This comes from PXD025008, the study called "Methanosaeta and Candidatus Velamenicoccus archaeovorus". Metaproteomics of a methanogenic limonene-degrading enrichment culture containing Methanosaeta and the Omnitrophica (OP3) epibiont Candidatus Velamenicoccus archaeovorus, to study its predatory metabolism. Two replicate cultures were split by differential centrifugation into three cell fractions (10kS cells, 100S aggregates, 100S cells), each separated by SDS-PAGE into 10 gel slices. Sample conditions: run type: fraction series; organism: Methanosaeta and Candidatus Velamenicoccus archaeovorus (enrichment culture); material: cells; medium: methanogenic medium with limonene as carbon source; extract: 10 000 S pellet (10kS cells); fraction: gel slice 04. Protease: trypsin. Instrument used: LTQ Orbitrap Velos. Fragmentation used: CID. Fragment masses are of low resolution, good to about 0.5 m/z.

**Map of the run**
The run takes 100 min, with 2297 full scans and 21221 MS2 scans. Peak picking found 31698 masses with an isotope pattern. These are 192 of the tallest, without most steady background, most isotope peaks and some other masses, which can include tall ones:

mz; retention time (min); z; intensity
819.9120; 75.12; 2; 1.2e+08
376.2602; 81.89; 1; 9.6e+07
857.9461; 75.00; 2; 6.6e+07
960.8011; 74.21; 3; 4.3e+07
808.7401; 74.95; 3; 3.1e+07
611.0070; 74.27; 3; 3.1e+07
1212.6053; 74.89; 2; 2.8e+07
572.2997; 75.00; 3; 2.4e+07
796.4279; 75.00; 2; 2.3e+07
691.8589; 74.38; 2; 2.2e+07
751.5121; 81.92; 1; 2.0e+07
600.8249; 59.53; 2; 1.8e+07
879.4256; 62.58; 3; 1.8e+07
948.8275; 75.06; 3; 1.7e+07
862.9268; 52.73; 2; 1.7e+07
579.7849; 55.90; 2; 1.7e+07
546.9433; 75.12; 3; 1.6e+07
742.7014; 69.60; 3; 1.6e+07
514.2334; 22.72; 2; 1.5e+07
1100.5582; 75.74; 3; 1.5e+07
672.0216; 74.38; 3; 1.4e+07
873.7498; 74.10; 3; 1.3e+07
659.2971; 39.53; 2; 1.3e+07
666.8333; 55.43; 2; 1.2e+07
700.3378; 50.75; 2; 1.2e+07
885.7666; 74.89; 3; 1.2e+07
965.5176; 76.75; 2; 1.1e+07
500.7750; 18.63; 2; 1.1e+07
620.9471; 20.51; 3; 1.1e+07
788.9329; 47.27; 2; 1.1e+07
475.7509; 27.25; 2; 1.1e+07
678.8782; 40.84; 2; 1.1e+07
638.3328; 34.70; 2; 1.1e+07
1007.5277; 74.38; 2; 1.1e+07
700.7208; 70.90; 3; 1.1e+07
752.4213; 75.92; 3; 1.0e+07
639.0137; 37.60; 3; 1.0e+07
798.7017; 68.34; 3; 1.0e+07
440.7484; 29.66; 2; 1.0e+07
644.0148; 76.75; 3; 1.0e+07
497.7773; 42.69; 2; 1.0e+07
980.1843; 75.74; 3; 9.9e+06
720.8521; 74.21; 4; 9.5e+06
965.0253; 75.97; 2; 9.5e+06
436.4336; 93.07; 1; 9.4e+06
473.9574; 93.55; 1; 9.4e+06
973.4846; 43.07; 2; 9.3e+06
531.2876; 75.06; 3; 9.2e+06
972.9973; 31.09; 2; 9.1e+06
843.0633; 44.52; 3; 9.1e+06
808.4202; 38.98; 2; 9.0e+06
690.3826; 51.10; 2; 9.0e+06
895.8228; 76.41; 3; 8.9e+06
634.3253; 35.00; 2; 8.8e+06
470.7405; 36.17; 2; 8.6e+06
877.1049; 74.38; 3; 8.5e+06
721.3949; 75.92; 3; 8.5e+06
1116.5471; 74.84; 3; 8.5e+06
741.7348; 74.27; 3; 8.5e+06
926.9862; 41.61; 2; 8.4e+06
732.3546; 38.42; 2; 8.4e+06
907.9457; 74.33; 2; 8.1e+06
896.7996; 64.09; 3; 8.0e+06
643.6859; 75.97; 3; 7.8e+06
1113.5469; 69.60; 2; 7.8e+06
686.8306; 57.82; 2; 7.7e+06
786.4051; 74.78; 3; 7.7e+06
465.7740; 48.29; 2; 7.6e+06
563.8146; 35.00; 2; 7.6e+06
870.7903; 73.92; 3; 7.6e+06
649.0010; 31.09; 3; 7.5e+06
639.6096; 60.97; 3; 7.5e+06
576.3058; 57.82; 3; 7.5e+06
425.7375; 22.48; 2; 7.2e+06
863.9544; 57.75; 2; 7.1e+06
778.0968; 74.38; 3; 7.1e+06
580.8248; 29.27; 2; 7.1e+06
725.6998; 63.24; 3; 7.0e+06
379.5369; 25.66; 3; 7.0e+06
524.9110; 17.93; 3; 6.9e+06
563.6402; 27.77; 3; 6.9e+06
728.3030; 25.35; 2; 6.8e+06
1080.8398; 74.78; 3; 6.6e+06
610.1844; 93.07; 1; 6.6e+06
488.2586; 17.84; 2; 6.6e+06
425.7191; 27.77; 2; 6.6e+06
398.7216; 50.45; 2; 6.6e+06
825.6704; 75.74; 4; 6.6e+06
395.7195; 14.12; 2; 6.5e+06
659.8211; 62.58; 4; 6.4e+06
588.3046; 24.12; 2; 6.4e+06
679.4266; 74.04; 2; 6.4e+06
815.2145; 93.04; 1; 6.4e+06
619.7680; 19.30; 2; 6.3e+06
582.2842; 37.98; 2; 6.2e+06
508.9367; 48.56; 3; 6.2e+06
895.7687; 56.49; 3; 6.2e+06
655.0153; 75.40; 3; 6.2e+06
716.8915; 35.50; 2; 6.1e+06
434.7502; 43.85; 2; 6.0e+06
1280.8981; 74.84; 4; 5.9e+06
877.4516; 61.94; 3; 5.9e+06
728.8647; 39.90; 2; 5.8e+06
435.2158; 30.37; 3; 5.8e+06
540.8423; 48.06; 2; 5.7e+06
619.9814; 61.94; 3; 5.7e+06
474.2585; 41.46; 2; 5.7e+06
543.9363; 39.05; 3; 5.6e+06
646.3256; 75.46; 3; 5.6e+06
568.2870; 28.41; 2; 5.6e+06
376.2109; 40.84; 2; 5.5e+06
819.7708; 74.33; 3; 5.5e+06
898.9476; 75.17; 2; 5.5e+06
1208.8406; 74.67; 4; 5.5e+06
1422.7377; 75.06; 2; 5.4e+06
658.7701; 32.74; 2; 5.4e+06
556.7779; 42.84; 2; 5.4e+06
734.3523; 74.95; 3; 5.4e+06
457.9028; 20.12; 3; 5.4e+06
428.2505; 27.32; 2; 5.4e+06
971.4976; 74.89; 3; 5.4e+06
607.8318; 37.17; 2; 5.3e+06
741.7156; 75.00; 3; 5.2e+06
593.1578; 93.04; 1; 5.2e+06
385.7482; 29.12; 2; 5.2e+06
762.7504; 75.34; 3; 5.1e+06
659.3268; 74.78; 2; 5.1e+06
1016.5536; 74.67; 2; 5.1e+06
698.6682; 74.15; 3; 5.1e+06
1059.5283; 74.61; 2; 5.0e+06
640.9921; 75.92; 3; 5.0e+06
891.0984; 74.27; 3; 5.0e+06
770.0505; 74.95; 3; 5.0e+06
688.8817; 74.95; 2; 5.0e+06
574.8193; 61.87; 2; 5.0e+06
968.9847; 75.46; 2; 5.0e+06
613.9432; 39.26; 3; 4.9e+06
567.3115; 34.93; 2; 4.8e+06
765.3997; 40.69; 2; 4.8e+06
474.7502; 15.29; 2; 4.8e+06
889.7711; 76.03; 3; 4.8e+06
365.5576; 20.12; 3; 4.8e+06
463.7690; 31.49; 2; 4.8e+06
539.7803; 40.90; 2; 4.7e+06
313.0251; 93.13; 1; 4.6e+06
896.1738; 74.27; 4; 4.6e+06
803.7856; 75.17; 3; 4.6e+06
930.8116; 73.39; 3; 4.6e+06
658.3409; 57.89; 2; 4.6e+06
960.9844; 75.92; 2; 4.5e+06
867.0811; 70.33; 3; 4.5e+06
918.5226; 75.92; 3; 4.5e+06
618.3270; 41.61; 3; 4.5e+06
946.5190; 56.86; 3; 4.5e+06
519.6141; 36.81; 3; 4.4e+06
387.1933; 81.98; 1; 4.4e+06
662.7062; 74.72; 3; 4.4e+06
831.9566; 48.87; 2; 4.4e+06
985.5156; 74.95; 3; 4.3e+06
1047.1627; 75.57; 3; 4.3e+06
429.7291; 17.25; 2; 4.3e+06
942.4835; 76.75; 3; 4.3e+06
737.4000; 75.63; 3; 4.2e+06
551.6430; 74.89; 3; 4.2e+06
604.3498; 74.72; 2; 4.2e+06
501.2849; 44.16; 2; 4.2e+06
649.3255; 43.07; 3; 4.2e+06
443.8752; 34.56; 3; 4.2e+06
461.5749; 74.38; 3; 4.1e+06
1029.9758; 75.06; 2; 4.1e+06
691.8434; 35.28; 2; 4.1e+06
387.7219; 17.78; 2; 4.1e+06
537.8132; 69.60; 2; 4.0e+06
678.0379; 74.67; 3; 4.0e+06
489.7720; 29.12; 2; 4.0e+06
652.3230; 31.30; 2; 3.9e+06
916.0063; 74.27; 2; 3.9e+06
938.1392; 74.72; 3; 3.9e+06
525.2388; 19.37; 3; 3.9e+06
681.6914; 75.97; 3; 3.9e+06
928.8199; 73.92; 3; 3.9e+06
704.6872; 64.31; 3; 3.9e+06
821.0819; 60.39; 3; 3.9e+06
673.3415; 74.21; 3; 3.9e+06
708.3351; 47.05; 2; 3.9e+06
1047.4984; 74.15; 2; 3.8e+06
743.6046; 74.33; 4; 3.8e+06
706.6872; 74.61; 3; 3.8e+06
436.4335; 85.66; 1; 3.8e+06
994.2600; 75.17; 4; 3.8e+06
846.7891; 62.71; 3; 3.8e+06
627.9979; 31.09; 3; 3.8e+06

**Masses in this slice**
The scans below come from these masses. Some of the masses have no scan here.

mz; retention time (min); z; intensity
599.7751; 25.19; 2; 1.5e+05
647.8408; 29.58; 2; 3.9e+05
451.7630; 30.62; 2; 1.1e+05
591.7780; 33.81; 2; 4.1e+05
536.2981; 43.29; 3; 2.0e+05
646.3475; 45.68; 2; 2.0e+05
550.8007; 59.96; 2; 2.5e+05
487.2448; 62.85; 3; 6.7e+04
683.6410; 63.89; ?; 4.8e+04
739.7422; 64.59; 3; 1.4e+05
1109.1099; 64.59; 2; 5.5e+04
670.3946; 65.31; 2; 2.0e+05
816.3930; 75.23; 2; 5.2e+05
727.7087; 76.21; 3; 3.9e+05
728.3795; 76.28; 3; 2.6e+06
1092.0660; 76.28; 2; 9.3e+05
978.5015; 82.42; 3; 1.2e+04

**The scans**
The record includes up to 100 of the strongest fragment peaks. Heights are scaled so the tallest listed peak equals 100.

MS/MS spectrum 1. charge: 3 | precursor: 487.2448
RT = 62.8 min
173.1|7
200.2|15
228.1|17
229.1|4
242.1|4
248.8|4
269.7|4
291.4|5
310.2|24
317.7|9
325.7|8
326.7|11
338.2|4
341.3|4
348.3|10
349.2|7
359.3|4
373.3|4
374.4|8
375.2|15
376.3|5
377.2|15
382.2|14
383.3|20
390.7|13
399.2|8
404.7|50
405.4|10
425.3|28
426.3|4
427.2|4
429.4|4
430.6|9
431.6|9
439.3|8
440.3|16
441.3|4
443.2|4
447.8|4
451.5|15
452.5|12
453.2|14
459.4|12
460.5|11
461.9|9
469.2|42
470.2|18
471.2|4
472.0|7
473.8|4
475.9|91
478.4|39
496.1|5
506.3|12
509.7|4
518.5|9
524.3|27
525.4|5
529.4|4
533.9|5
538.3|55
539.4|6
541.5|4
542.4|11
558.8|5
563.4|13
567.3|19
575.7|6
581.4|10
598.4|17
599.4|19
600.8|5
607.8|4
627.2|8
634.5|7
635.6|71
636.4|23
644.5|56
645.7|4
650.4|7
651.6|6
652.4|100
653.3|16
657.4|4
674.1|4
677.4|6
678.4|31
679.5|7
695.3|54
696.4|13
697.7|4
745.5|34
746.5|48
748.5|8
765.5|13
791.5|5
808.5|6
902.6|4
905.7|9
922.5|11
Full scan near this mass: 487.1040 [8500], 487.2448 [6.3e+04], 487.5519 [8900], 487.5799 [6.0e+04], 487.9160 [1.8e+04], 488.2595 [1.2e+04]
Peptide candidates:
1) [Gln->pyro-Glu]-QIERALNM[Oxidation]GVSDK (95%)
Matched peaks: [(326.7, "y6++"), (404.7, "b7++"), (440.3, "y8++"), (475.9, "y9++"), (478.4, "b8++"), (563.4, "b5-H2O"), (581.4, "b5"), (652.4, "y6"), (653.3, "y6 isotope"), (657.4, "b12++"), (808.5, "b7")]

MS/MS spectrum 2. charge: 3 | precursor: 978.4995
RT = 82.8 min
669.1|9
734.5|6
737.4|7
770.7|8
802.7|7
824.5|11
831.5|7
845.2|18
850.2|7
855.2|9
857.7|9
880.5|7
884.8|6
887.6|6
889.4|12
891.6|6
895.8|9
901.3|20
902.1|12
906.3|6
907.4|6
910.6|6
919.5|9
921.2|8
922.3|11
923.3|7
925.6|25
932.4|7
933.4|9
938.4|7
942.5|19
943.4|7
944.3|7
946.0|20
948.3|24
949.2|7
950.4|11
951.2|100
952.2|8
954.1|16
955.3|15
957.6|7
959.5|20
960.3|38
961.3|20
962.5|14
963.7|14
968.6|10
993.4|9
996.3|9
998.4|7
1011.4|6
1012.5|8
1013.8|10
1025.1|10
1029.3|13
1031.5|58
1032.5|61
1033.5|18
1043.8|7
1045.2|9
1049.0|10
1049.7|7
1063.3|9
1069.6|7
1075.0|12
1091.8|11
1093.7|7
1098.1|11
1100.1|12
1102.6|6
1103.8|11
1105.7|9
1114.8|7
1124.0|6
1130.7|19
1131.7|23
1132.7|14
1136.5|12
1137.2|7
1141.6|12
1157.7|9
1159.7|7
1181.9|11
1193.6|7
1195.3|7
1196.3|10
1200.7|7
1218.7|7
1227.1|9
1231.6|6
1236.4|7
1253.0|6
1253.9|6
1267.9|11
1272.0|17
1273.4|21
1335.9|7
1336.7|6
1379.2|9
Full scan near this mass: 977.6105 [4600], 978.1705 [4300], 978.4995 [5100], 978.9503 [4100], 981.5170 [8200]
Peptide candidates:
1) IIELTGVAIDVEDDGSVLVASTDSAASQR via the M+2 peak (40%)
Matched peaks: [(734.5, "y7"), (910.6, "b9"), (922.3, "y9"), (923.3, "y9 isotope"), (954.1, "y19++"), (993.4, "y10"), (1049.0, "b21++"), (1103.8, "y22++"), (1272.0, "b26++"), (1379.2, "b28++")]

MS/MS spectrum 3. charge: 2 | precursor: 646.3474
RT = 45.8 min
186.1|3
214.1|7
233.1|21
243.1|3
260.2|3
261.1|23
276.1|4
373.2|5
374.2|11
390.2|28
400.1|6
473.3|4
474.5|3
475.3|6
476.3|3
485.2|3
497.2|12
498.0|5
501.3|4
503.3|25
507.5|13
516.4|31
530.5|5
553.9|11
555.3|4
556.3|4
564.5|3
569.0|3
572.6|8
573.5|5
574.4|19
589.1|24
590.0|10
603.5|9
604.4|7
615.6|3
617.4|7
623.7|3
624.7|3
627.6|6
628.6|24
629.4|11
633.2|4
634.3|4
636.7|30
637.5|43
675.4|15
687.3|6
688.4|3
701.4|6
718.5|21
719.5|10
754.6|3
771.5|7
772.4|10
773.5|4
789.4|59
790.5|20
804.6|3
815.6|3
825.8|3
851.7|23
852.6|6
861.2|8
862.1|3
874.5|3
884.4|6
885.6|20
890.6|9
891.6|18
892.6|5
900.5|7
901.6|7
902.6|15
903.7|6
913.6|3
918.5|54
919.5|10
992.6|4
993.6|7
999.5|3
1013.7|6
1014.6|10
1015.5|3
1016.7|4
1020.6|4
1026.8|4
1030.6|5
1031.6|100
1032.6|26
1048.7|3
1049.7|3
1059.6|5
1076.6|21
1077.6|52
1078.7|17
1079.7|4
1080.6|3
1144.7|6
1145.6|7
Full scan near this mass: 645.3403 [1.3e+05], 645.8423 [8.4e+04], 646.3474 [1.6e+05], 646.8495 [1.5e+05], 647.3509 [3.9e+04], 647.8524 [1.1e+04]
Peptide candidates:
1) FLLENTAINEK (99%)
Matched peaks: [(233.1, "a2"), (243.1, "b2-H2O"), (261.1, "b2"), (276.1, "y2"), (373.2, "y3-NH3"), (374.2, "b3"), (390.2, "y3"), (475.3, "a4"), (503.3, "y4 or b4"), (516.4, "y9++"), (574.4, "y5"), (617.4, "b5"), (637.5, "p-H2O++"), (675.4, "y6"), (701.4, "b6-NH3"), (718.5, "b6"), (719.5, "b6 isotope"), (772.4, "b7-NH3 or y7-NH3"), (789.4, "y7"), (790.5, "y7 isotope"), (874.5, "a8"), (885.6, "b8-NH3"), (900.5, "y8-H2O"), (901.6, "y8-NH3"), (902.6, "b8"), (903.7, "b8 isotope"), (918.5, "y8"), (919.5, "y8 isotope"), (999.5, "b9-NH3"), (1014.6, "y9-NH3"), (1015.5, "y9-NH3 isotope"), (1016.7, "b9"), (1031.6, "y9"), (1032.6, "y9 isotope"), (1144.7, "y10"), (1145.6, "b10")]

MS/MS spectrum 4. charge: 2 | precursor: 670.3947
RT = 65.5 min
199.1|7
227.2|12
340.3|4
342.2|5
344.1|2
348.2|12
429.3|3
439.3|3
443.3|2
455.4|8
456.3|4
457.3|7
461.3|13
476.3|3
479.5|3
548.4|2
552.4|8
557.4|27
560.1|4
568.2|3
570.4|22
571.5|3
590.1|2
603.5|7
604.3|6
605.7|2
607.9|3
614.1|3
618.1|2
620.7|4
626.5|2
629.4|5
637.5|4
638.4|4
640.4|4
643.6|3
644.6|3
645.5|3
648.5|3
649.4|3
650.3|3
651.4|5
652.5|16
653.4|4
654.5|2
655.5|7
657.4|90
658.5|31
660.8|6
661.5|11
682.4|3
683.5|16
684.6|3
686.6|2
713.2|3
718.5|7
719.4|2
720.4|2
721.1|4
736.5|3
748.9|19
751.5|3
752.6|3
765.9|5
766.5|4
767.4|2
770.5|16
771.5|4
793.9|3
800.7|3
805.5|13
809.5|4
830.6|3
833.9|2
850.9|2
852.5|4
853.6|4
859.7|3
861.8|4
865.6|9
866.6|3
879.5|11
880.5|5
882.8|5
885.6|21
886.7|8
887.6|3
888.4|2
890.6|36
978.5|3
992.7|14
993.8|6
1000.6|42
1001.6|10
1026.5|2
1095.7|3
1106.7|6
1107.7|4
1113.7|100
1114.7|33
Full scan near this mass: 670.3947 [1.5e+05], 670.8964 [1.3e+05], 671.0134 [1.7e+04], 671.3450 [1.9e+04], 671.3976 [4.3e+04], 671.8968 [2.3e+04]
Peptide candidates:
1) LILDDLPVINSK (99%)
Matched peaks: [(199.1, "a2"), (227.2, "b2"), (340.3, "b3"), (348.2, "y3"), (455.4, "b4"), (461.3, "y4"), (552.4, "b5-H2O"), (557.4, "y10++"), (570.4, "b5"), (571.5, "b5 isotope"), (657.4, "y6"), (658.5, "y6 isotope"), (661.5, "p-H2O++"), (683.5, "b6"), (684.6, "b6 isotope"), (770.5, "y7"), (771.5, "y7 isotope"), (879.5, "b8"), (880.5, "b8 isotope"), (885.6, "y8"), (886.7, "y8 isotope"), (992.7, "b9"), (993.8, "b9 isotope"), (1000.6, "y9"), (1001.6, "y9 isotope"), (1095.7, "y10-H2O"), (1106.7, "b10"), (1107.7, "b10 isotope"), (1113.7, "y10"), (1114.7, "y10 isotope")]

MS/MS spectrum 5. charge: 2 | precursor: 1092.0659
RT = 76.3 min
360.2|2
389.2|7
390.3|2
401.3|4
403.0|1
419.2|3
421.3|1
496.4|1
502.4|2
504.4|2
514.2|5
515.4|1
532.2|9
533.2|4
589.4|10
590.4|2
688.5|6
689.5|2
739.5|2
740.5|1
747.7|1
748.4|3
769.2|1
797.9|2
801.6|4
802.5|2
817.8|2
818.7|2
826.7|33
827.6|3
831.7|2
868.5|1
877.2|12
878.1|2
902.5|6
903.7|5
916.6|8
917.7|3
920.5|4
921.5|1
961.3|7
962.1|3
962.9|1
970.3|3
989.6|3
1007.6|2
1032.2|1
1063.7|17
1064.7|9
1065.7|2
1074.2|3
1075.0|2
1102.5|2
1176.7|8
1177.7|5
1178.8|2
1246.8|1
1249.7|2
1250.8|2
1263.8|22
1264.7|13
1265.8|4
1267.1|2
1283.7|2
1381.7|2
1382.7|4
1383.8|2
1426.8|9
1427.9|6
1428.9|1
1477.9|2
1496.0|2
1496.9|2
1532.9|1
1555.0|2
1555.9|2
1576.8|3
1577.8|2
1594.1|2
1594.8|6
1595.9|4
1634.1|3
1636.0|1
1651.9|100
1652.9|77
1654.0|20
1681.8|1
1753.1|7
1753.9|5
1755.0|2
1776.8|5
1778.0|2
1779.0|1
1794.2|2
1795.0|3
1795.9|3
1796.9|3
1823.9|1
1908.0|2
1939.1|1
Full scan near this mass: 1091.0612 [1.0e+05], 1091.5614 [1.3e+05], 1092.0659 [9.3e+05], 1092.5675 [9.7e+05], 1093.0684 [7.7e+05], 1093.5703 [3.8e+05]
Peptide candidates:
1) MIDATPQYSIFDIVSILEK (99%)
Matched peaks: [(360.2, "b3"), (389.2, "y3"), (390.3, "y3 isotope"), (502.4, "y4"), (504.4, "a5"), (514.2, "b5-H2O"), (515.4, "b5-H2O isotope"), (532.2, "b5"), (533.2, "b5 isotope"), (589.4, "y5"), (590.4, "y5 isotope"), (688.5, "y6"), (689.5, "y6 isotope"), (801.6, "y7"), (802.5, "y7 isotope"), (826.7, "y14++"), (877.2, "y15++"), (902.5, "b8-H2O"), (916.6, "y8"), (917.7, "y8 isotope"), (920.5, "b8"), (921.5, "b8 isotope"), (989.6, "b9-H2O"), (1063.7, "y9"), (1064.7, "y9 isotope"), (1176.7, "y10"), (1177.7, "y10 isotope"), (1249.7, "b11-H2O"), (1250.8, "b11-H2O isotope"), (1263.8, "y11"), (1264.7, "y11 isotope"), (1382.7, "b12"), (1383.8, "b12 isotope"), (1426.8, "y12"), (1427.9, "y12 isotope"), (1555.0, "y13"), (1555.9, "y13 isotope"), (1576.8, "b14-H2O"), (1594.8, "b14"), (1595.9, "b14 isotope"), (1651.9, "y14"), (1652.9, "y14 isotope"), (1753.1, "y15"), (1753.9, "y15 isotope"), (1776.8, "b16-H2O"), (1795.0, "b16"), (1795.9, "b16 isotope"), (1908.0, "b17")]

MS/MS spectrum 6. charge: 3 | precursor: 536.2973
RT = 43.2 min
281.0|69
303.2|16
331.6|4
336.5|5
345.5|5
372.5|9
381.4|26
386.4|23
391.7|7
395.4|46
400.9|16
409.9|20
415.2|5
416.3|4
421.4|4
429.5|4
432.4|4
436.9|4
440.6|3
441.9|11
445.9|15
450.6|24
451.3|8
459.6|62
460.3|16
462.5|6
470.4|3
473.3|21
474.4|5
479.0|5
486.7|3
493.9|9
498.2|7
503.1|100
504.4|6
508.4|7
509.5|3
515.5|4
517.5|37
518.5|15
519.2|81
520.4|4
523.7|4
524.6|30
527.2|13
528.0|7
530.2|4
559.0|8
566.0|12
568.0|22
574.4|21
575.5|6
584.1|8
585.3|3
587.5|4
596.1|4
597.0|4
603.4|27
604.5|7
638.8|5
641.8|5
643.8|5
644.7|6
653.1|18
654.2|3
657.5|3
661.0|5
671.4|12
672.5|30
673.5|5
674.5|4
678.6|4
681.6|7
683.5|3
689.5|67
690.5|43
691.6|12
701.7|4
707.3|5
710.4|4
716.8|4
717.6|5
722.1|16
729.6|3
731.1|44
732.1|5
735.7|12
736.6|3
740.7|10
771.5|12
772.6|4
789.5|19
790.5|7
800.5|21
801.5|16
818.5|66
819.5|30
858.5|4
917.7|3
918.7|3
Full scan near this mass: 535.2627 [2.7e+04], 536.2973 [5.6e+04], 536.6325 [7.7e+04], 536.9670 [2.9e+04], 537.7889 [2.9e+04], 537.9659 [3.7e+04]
Peptide candidates:
1) GPHVLVSVEDTGIGVK (99%)
Matched peaks: [(303.2, "y3"), (386.4, "b8-H2O++"), (395.4, "b8++"), (400.9, "y8-H2O++"), (409.9, "y8++"), (459.6, "y9++"), (473.3, "y5"), (474.4, "y5 isotope"), (493.9, "y10-H2O++"), (503.1, "y10++"), (504.4, "b5"), (517.5, "b10++ or y15+++"), (559.0, "b11-H2O++"), (568.0, "b11++"), (574.4, "y6"), (575.5, "y6 isotope"), (603.4, "b6"), (604.5, "b6 isotope"), (653.1, "b13++"), (671.4, "y7-H2O"), (689.5, "y7"), (722.1, "b15-H2O++"), (731.1, "b15++"), (771.5, "b8-H2O"), (772.6, "b8-H2O isotope"), (789.5, "b8"), (790.5, "b8 isotope"), (800.5, "y8-H2O"), (818.5, "y8"), (819.5, "y8 isotope")]

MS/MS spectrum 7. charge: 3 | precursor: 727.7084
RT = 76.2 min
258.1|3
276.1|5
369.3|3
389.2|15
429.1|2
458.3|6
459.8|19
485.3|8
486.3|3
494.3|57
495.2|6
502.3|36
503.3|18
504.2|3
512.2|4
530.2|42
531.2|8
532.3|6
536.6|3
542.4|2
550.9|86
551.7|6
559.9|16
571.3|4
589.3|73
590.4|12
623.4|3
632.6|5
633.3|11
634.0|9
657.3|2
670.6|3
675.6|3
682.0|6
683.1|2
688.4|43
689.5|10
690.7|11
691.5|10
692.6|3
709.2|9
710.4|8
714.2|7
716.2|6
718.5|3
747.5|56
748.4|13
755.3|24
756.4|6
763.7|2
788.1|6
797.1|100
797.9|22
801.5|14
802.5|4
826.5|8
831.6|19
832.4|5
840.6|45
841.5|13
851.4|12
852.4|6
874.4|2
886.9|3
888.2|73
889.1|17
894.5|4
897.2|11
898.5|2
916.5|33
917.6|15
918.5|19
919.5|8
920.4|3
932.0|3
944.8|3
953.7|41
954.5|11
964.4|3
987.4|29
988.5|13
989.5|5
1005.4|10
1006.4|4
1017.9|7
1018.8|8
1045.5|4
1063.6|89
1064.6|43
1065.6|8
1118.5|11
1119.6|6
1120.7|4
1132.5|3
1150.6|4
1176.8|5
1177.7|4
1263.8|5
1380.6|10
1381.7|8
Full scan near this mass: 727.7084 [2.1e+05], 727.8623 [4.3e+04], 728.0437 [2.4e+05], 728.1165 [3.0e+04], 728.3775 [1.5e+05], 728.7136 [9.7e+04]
Relative to scan 5, this peptide measures about 2.01 Da lighter. Recurring here: that scan's y5, y6, y7, y8, y9, y10, y11 and y14++.
Peptide candidates:
1) M[Oxidation]ID[Dehydrated]ATPQYSIFDIVSILEK (75%)
2) M[Oxidation]IDAT[Dehydrated]PQYSIFDIVSILEK (15%)
Matched peaks for the leading candidate: [(258.1, "y2-H2O"), (276.1, "y2"), (389.2, "y3"), (429.1, "b4"), (459.8, "b8++"), (485.3, "y4-NH3"), (486.3, "y4-NH3 isotope"), (494.3, "b9-H2O++"), (502.3, "y4"), (512.2, "b5-H2O"), (530.2, "b5"), (531.2, "b5 isotope"), (550.9, "b10-H2O++"), (559.9, "b10++"), (571.3, "y5-H2O"), (589.3, "y5"), (590.4, "y5 isotope"), (632.6, "y11++"), (633.3, "b11++"), (688.4, "y6"), (689.5, "y6 isotope"), (690.7, "b12++"), (747.5, "b13++"), (755.3, "b7"), (756.4, "b7 isotope"), (797.1, "b14++"), (801.5, "y7"), (802.5, "y7 isotope"), (826.5, "y14++"), (831.6, "b15-H2O++"), (840.6, "b15++"), (888.2, "b16-H2O++"), (897.2, "b16++"), (898.5, "y8-H2O"), (916.5, "y8"), (917.6, "y8 isotope"), (918.5, "b8"), (919.5, "b8 isotope"), (953.7, "b17++"), (987.4, "b9-H2O"), (988.5, "b9-H2O isotope"), (1005.4, "b9"), (1006.4, "b9 isotope"), (1045.5, "y9-H2O"), (1063.6, "y9"), (1064.6, "y9 isotope"), (1118.5, "b10"), (1119.6, "b10 isotope"), (1176.8, "y10"), (1177.7, "y10 isotope"), (1263.8, "y11"), (1380.6, "b12"), (1381.7, "b12 isotope")]

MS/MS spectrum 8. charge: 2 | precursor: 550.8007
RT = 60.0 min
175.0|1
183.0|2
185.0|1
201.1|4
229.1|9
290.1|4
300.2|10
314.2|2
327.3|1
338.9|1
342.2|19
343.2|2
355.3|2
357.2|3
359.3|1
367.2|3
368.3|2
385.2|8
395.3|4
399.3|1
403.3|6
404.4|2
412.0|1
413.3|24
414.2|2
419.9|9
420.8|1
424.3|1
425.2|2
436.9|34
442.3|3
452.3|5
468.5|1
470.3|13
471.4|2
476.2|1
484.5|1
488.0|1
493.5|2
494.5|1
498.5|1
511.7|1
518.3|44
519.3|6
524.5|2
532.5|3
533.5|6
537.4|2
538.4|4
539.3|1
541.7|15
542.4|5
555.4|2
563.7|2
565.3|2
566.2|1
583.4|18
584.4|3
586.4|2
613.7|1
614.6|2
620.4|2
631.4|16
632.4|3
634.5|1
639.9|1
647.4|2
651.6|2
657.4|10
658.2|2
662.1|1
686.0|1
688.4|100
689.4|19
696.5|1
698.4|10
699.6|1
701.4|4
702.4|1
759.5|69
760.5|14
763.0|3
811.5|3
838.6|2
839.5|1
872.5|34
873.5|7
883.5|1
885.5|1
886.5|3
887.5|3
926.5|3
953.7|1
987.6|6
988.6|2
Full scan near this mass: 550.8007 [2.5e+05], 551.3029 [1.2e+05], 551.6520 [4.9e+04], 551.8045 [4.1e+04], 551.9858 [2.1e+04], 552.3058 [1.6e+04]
Peptide candidates:
1) IDIAGIDIDR (99%)
Matched peaks: [(201.1, "a2"), (229.1, "b2"), (290.1, "y2"), (314.2, "a3"), (342.2, "b3"), (385.2, "y3-H2O or a4"), (395.3, "b4-H2O"), (403.3, "y3"), (404.4, "y3 isotope"), (413.3, "b4"), (414.2, "b4 isotope"), (436.9, "y8++"), (442.3, "a5"), (452.3, "b5-H2O"), (470.3, "b5"), (471.4, "b5 isotope"), (518.3, "y4"), (519.3, "y4 isotope"), (541.7, "p-H2O++"), (565.3, "b6-H2O"), (583.4, "b6"), (584.4, "b6 isotope"), (631.4, "y5"), (632.4, "y5 isotope"), (688.4, "y6"), (689.4, "y6 isotope"), (698.4, "b7"), (699.6, "b7 isotope"), (759.5, "y7"), (760.5, "y7 isotope"), (811.5, "b8"), (872.5, "y8"), (873.5, "y8 isotope"), (926.5, "b9"), (987.6, "y9"), (988.6, "y9 isotope")]

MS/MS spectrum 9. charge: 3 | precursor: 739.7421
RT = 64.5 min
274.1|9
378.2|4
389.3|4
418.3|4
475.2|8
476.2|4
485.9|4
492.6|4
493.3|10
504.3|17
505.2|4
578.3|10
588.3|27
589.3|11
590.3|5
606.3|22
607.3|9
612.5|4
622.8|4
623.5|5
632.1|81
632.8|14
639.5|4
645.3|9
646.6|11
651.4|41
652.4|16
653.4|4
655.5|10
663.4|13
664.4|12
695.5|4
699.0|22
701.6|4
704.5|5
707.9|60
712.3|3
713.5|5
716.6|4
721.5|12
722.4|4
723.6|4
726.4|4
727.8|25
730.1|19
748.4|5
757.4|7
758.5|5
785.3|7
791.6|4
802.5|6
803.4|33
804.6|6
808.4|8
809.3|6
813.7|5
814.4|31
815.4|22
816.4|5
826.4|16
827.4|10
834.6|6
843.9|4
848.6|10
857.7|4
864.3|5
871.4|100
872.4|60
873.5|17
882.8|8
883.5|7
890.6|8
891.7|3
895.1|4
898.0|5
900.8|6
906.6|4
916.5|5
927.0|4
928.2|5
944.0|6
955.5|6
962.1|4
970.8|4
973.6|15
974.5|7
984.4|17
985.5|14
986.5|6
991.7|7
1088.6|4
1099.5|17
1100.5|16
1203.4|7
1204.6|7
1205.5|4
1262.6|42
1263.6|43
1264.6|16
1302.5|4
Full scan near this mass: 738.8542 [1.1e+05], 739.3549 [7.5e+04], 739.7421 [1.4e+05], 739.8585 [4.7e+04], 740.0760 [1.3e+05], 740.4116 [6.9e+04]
Peptide candidates:
1) FEQVSLVSPVGTGGTGLGLSIAK (99%)
Matched peaks: [(418.3, "y4"), (504.3, "b4"), (505.2, "b4 isotope"), (588.3, "y6"), (589.3, "y6 isotope"), (651.4, "b13++"), (655.5, "y15-H2O++"), (699.0, "y16-H2O++"), (701.6, "y7"), (704.5, "b6"), (707.9, "y16++"), (721.5, "b15-H2O++"), (803.4, "b7"), (804.6, "b7 isotope"), (814.4, "y18++"), (848.6, "y19-H2O++"), (857.7, "y19++"), (890.6, "b8"), (891.7, "b8 isotope"), (916.5, "y10"), (973.6, "y11"), (974.5, "y11 isotope")]

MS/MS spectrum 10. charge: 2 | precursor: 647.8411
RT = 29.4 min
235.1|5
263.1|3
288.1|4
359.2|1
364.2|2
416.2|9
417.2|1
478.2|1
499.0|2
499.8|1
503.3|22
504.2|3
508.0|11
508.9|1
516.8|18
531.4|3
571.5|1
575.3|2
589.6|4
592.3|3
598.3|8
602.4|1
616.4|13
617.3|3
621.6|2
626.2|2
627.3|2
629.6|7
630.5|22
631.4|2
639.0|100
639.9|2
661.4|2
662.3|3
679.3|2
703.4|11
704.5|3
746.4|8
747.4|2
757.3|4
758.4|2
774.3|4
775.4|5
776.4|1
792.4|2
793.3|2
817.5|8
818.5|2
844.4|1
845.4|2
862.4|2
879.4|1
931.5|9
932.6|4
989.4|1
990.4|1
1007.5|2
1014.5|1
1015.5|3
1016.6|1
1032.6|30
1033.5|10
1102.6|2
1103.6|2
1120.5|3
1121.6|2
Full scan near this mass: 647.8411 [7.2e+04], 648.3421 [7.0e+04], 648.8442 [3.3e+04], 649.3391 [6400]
Peptide candidates:
1) VYTNNSISGAIR (99%)
Matched peaks: [(235.1, "a2"), (263.1, "b2"), (288.1, "y2"), (359.2, "y3"), (364.2, "b3"), (416.2, "y4"), (417.2, "y4 isotope"), (503.3, "y5"), (504.2, "y5 isotope"), (508.0, "y10-H2O++"), (516.8, "y10++"), (575.3, "b5-NH3"), (592.3, "b5"), (616.4, "y6"), (617.3, "y6 isotope"), (639.0, "p-H2O++"), (662.3, "b6-NH3"), (703.4, "y7"), (704.5, "y7 isotope"), (774.3, "b7-H2O"), (775.4, "b7-NH3"), (776.4, "b7-NH3 isotope"), (792.4, "b7"), (793.3, "b7 isotope"), (817.5, "y8"), (818.5, "y8 isotope"), (862.4, "b8-NH3"), (879.4, "b8"), (931.5, "y9"), (932.6, "y9 isotope"), (1007.5, "b10"), (1015.5, "y10-NH3"), (1016.6, "y10-NH3 isotope"), (1032.6, "y10"), (1033.5, "y10 isotope"), (1103.6, "b11-NH3"), (1120.5, "b11"), (1121.6, "b11 isotope")]

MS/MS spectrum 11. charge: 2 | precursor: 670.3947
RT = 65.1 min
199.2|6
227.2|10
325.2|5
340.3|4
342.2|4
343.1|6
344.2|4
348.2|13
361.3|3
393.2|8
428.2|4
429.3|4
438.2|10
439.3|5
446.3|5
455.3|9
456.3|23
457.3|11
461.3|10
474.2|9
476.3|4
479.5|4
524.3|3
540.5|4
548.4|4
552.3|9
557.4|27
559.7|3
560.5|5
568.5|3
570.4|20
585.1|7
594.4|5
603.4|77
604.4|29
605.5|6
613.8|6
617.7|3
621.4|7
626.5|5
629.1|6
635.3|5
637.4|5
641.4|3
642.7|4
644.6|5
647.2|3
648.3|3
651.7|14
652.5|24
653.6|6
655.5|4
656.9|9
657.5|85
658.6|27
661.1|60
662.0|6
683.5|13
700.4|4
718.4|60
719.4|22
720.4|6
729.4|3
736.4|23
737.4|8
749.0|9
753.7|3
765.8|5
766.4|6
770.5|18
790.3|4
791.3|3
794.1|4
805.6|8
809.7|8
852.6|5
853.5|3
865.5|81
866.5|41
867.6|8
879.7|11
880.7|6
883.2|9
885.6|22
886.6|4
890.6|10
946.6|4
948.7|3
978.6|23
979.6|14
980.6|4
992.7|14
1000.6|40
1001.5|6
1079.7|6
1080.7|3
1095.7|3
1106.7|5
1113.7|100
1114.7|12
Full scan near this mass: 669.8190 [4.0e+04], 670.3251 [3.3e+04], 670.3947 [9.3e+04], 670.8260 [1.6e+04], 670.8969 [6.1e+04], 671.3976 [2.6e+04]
The same precursor as scan 4 and at about the same time. Recurring here: that scan's y3, y4, y6, y7, y8, y9, y10 and y10++.
Peptide candidates:
1) LILDDLPVINSK (99%)
Matched peaks: [(199.2, "a2"), (227.2, "b2"), (340.3, "b3"), (348.2, "y3"), (455.3, "b4"), (461.3, "y4"), (552.3, "b5-H2O"), (557.4, "y10++"), (560.5, "y5"), (570.4, "b5"), (655.5, "a6"), (657.5, "y6"), (658.6, "y6 isotope"), (661.1, "p-H2O++"), (683.5, "b6"), (770.5, "y7"), (879.7, "b8"), (880.7, "b8 isotope"), (885.6, "y8"), (886.6, "y8 isotope"), (992.7, "b9"), (1000.6, "y9"), (1001.5, "y9 isotope"), (1095.7, "y10-H2O"), (1106.7, "b10"), (1113.7, "y10"), (1114.7, "y10 isotope")]

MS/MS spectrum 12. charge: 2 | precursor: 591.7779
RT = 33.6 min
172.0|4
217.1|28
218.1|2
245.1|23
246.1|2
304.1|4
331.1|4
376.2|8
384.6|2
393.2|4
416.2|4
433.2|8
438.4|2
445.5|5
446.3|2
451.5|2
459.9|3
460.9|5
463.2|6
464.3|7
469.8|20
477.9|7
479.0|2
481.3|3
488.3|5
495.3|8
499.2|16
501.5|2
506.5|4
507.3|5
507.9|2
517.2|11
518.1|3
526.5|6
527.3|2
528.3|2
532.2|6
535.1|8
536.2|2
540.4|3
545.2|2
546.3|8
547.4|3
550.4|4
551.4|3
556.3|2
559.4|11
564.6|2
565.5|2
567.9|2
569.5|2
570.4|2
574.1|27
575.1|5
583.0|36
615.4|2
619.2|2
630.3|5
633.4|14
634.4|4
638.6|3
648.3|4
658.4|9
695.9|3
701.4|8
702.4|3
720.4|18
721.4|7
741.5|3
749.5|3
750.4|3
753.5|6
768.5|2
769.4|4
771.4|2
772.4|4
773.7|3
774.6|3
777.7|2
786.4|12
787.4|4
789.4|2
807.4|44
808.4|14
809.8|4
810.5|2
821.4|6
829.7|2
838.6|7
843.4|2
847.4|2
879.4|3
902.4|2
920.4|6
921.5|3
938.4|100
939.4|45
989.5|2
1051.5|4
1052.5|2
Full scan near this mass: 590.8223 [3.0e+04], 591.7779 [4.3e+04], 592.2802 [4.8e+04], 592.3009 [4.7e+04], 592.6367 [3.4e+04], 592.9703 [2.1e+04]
Peptide candidates:
1) MIMSSSLEER (99%)
Matched peaks: [(217.1, "a2"), (245.1, "b2"), (304.1, "y2"), (376.2, "b3"), (416.2, "y3-NH3"), (433.2, "y3"), (463.2, "b4"), (469.8, "y8++"), (532.2, "b5-H2O"), (546.3, "y4"), (547.4, "y4 isotope"), (550.4, "b5"), (583.0, "p-H2O++"), (633.4, "y5"), (634.4, "y5 isotope"), (720.4, "y6"), (721.4, "y6 isotope"), (750.4, "b7"), (807.4, "y7"), (808.4, "y7 isotope"), (879.4, "b8"), (920.4, "y8-H2O"), (938.4, "y8"), (939.4, "y8 isotope"), (1051.5, "y9"), (1052.5, "y9 isotope")]

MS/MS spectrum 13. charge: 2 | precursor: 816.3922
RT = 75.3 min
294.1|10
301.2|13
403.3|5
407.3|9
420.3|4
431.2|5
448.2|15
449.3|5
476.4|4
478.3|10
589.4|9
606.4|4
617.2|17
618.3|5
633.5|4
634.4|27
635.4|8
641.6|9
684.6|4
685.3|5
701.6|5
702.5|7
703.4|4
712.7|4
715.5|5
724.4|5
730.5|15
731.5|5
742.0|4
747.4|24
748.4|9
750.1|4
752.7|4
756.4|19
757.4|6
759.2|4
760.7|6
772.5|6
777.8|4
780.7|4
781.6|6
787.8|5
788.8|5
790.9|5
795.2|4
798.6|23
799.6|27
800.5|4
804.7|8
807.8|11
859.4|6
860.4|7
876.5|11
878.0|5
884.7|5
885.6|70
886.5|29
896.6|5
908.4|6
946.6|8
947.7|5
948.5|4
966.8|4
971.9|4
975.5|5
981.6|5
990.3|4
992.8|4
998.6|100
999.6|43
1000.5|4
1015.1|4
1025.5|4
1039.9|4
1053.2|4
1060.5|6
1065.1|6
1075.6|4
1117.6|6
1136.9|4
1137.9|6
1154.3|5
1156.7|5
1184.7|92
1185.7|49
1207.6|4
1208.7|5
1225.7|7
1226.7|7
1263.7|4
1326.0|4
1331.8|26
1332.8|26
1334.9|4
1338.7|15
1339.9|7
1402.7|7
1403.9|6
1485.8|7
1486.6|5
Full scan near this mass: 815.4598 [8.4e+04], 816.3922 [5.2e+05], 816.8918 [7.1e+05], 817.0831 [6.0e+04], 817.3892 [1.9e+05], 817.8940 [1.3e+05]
Peptide candidates:
1) DNAFWIEDYALFK (99%)
Matched peaks: [(294.1, "y2"), (301.2, "b3"), (407.3, "y3"), (420.3, "a4"), (431.2, "b4-NH3"), (448.2, "b4"), (449.3, "b4 isotope"), (478.3, "y4"), (606.4, "a5"), (617.2, "b5-NH3"), (618.3, "b5-NH3 isotope"), (634.4, "b5"), (635.4, "b5 isotope"), (641.6, "y5"), (730.5, "b6-NH3"), (731.5, "b6-NH3 isotope"), (747.4, "b6"), (748.4, "b6 isotope"), (756.4, "y6"), (757.4, "y6 isotope"), (807.8, "p-H2O++"), (859.4, "b7-NH3"), (876.5, "b7"), (885.6, "y7"), (886.5, "y7 isotope"), (981.6, "y8-NH3"), (998.6, "y8"), (999.6, "y8 isotope"), (1184.7, "y9"), (1185.7, "y9 isotope"), (1207.6, "b10-H2O"), (1225.7, "b10"), (1331.8, "y10"), (1332.8, "y10 isotope"), (1338.7, "b11"), (1339.9, "b11 isotope"), (1402.7, "y11"), (1403.9, "y11 isotope"), (1485.8, "b12"), (1486.6, "b12 isotope")]

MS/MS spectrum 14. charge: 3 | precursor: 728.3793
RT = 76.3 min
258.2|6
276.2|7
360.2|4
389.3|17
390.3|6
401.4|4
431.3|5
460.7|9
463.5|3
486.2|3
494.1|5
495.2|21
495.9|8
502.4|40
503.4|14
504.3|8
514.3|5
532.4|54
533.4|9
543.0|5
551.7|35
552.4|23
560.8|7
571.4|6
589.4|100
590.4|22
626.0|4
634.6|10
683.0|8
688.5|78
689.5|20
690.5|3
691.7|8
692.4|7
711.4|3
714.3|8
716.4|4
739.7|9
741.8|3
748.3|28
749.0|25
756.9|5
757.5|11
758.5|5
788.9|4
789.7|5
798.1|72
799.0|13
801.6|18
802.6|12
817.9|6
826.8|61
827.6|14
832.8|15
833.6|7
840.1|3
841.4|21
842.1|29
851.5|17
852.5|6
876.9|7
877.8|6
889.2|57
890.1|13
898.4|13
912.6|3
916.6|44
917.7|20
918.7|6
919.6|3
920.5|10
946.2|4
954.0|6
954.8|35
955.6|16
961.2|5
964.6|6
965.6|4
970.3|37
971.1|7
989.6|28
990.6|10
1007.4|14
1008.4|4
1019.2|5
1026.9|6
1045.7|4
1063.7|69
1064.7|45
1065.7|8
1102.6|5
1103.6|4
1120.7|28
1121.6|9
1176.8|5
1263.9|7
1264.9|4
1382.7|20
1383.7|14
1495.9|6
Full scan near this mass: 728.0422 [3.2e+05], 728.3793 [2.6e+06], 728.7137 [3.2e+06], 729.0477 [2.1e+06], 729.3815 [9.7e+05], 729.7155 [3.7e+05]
The same neutral mass as scan 5, in a different charge state and at about the same time. The peaks in common include that scan's y5, y6, y7, y8, y9, y10, y11 and y14++.
Peptide candidates:
1) MIDATPQYSIFDIVSILEK (99%)
Matched peaks: [(258.2, "y2-H2O"), (276.2, "y2"), (360.2, "b3"), (389.3, "y3"), (390.3, "y3 isotope"), (401.4, "y7++"), (431.3, "b4"), (495.2, "b9-H2O++"), (502.4, "y4"), (503.4, "y4 isotope"), (514.3, "b5-H2O"), (532.4, "y9++ or b5"), (560.8, "b10++"), (571.4, "y5-H2O"), (589.4, "y5"), (590.4, "y5 isotope"), (634.6, "b11++"), (683.0, "b12-H2O++"), (688.5, "y6"), (689.5, "y6 isotope"), (691.7, "b12++"), (739.7, "b13-H2O++"), (748.3, "b13++"), (757.5, "b7"), (758.5, "b7 isotope"), (798.1, "b14++"), (801.6, "y7"), (802.6, "y7 isotope"), (826.8, "y14++"), (841.4, "b15++"), (889.2, "b16-H2O++"), (912.6, "y16++"), (916.6, "y8"), (917.7, "y8 isotope"), (920.5, "b8"), (954.8, "b17++"), (970.3, "y17++"), (1007.4, "b9"), (1008.4, "b9 isotope"), (1019.2, "b18++"), (1063.7, "y9"), (1064.7, "y9 isotope"), (1102.6, "b10-H2O"), (1120.7, "b10"), (1121.6, "b10 isotope"), (1176.8, "y10"), (1263.9, "y11"), (1264.9, "y11 isotope"), (1382.7, "b12"), (1383.7, "b12 isotope"), (1495.9, "b13")]

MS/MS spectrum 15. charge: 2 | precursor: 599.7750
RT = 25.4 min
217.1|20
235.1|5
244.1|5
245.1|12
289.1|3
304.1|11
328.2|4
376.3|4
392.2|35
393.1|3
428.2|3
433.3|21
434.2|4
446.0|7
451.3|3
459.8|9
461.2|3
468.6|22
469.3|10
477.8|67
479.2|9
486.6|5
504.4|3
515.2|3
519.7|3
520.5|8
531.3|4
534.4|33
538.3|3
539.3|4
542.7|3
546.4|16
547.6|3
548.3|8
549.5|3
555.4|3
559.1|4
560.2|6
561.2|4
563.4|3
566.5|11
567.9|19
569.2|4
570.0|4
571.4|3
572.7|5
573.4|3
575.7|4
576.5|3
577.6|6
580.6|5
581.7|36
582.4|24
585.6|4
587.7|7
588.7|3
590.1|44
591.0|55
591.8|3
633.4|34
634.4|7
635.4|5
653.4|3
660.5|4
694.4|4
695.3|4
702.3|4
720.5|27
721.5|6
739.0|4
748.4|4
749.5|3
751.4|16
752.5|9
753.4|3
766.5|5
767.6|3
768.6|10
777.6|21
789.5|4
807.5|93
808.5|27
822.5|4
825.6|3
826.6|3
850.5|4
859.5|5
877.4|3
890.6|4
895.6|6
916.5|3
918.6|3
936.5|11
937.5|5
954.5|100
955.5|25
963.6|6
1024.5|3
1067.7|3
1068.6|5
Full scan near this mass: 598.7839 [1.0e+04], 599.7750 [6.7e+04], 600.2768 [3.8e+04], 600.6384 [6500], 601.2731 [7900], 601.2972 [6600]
Relative to scan 12, the neutral mass is about 15.99 Da heavier. Shared peaks include scan 12's b2, y2, y3, y4, y5, y6 and y7. Shifted by that mass: that scan's b3 to 392.2, b4 to 479.2, b7 to 766.5, b8 to 895.6, y8 to 954.5.
Peptide candidates:
1) MIM[Oxidation]SSSLEER (99%)
Matched peaks: [(217.1, "a2"), (245.1, "b2"), (304.1, "y2"), (392.2, "b3"), (393.1, "b3 isotope"), (433.3, "y3"), (434.2, "y3 isotope"), (451.3, "a4"), (461.2, "b4-H2O"), (477.8, "y8++"), (479.2, "b4"), (534.4, "y9++"), (546.4, "y4"), (548.3, "b5-H2O"), (591.0, "p-H2O++"), (633.4, "y5"), (634.4, "y5 isotope"), (653.4, "b6"), (720.5, "y6"), (721.5, "y6 isotope"), (748.4, "b7-H2O"), (766.5, "b7"), (767.6, "b7 isotope"), (789.5, "y7-H2O"), (807.5, "y7"), (808.5, "y7 isotope"), (877.4, "b8-H2O"), (895.6, "b8"), (936.5, "y8-H2O"), (954.5, "y8"), (955.5, "y8 isotope"), (1024.5, "b9")]

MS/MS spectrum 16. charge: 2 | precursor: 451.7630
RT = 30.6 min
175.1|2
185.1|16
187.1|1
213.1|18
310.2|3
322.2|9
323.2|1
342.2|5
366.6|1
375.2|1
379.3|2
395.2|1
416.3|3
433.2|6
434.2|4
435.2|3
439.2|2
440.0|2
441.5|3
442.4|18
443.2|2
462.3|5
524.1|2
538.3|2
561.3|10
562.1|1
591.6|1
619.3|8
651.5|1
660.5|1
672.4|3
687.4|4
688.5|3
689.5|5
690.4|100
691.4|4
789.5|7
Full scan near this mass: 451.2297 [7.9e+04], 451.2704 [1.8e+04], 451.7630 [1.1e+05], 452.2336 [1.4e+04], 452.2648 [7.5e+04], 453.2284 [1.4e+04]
Peptide candidates:
1) IVEVSLDK (99%)
Matched peaks: [(185.1, "a2"), (213.1, "b2"), (342.2, "b3"), (375.2, "y3"), (462.3, "y4"), (561.3, "y5"), (672.4, "y6-H2O"), (690.4, "y6"), (691.4, "y6 isotope"), (789.5, "y7")]

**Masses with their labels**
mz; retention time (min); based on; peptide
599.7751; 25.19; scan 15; MIM[Oxidation]SSSLEER
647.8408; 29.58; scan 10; VYTNNSISGAIR
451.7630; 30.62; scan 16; IVEVSLDK
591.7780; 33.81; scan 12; MIMSSSLEER
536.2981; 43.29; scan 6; GPHVLVSVEDTGIGVK
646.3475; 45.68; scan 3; FLLENTAINEK
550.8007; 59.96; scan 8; IDIAGIDIDR
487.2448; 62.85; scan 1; [Gln->pyro-Glu]-QIERALNM[Oxidation]GVSDK
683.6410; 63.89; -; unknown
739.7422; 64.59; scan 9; FEQVSLVSPVGTGGTGLGLSIAK
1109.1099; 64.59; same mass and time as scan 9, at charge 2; FEQVSLVSPVGTGGTGLGLSIAK
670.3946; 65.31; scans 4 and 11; LILDDLPVINSK
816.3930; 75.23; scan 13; DNAFWIEDYALFK
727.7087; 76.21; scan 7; M[Oxidation]ID[Dehydrated]ATPQYSIFDIVSILEK (site uncertain)
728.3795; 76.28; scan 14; MIDATPQYSIFDIVSILEK
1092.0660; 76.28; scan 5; MIDATPQYSIFDIVSILEK
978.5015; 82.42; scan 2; IIELTGVAIDVEDDGSVLVASTDSAASQR via the M+2 peak (only a guess)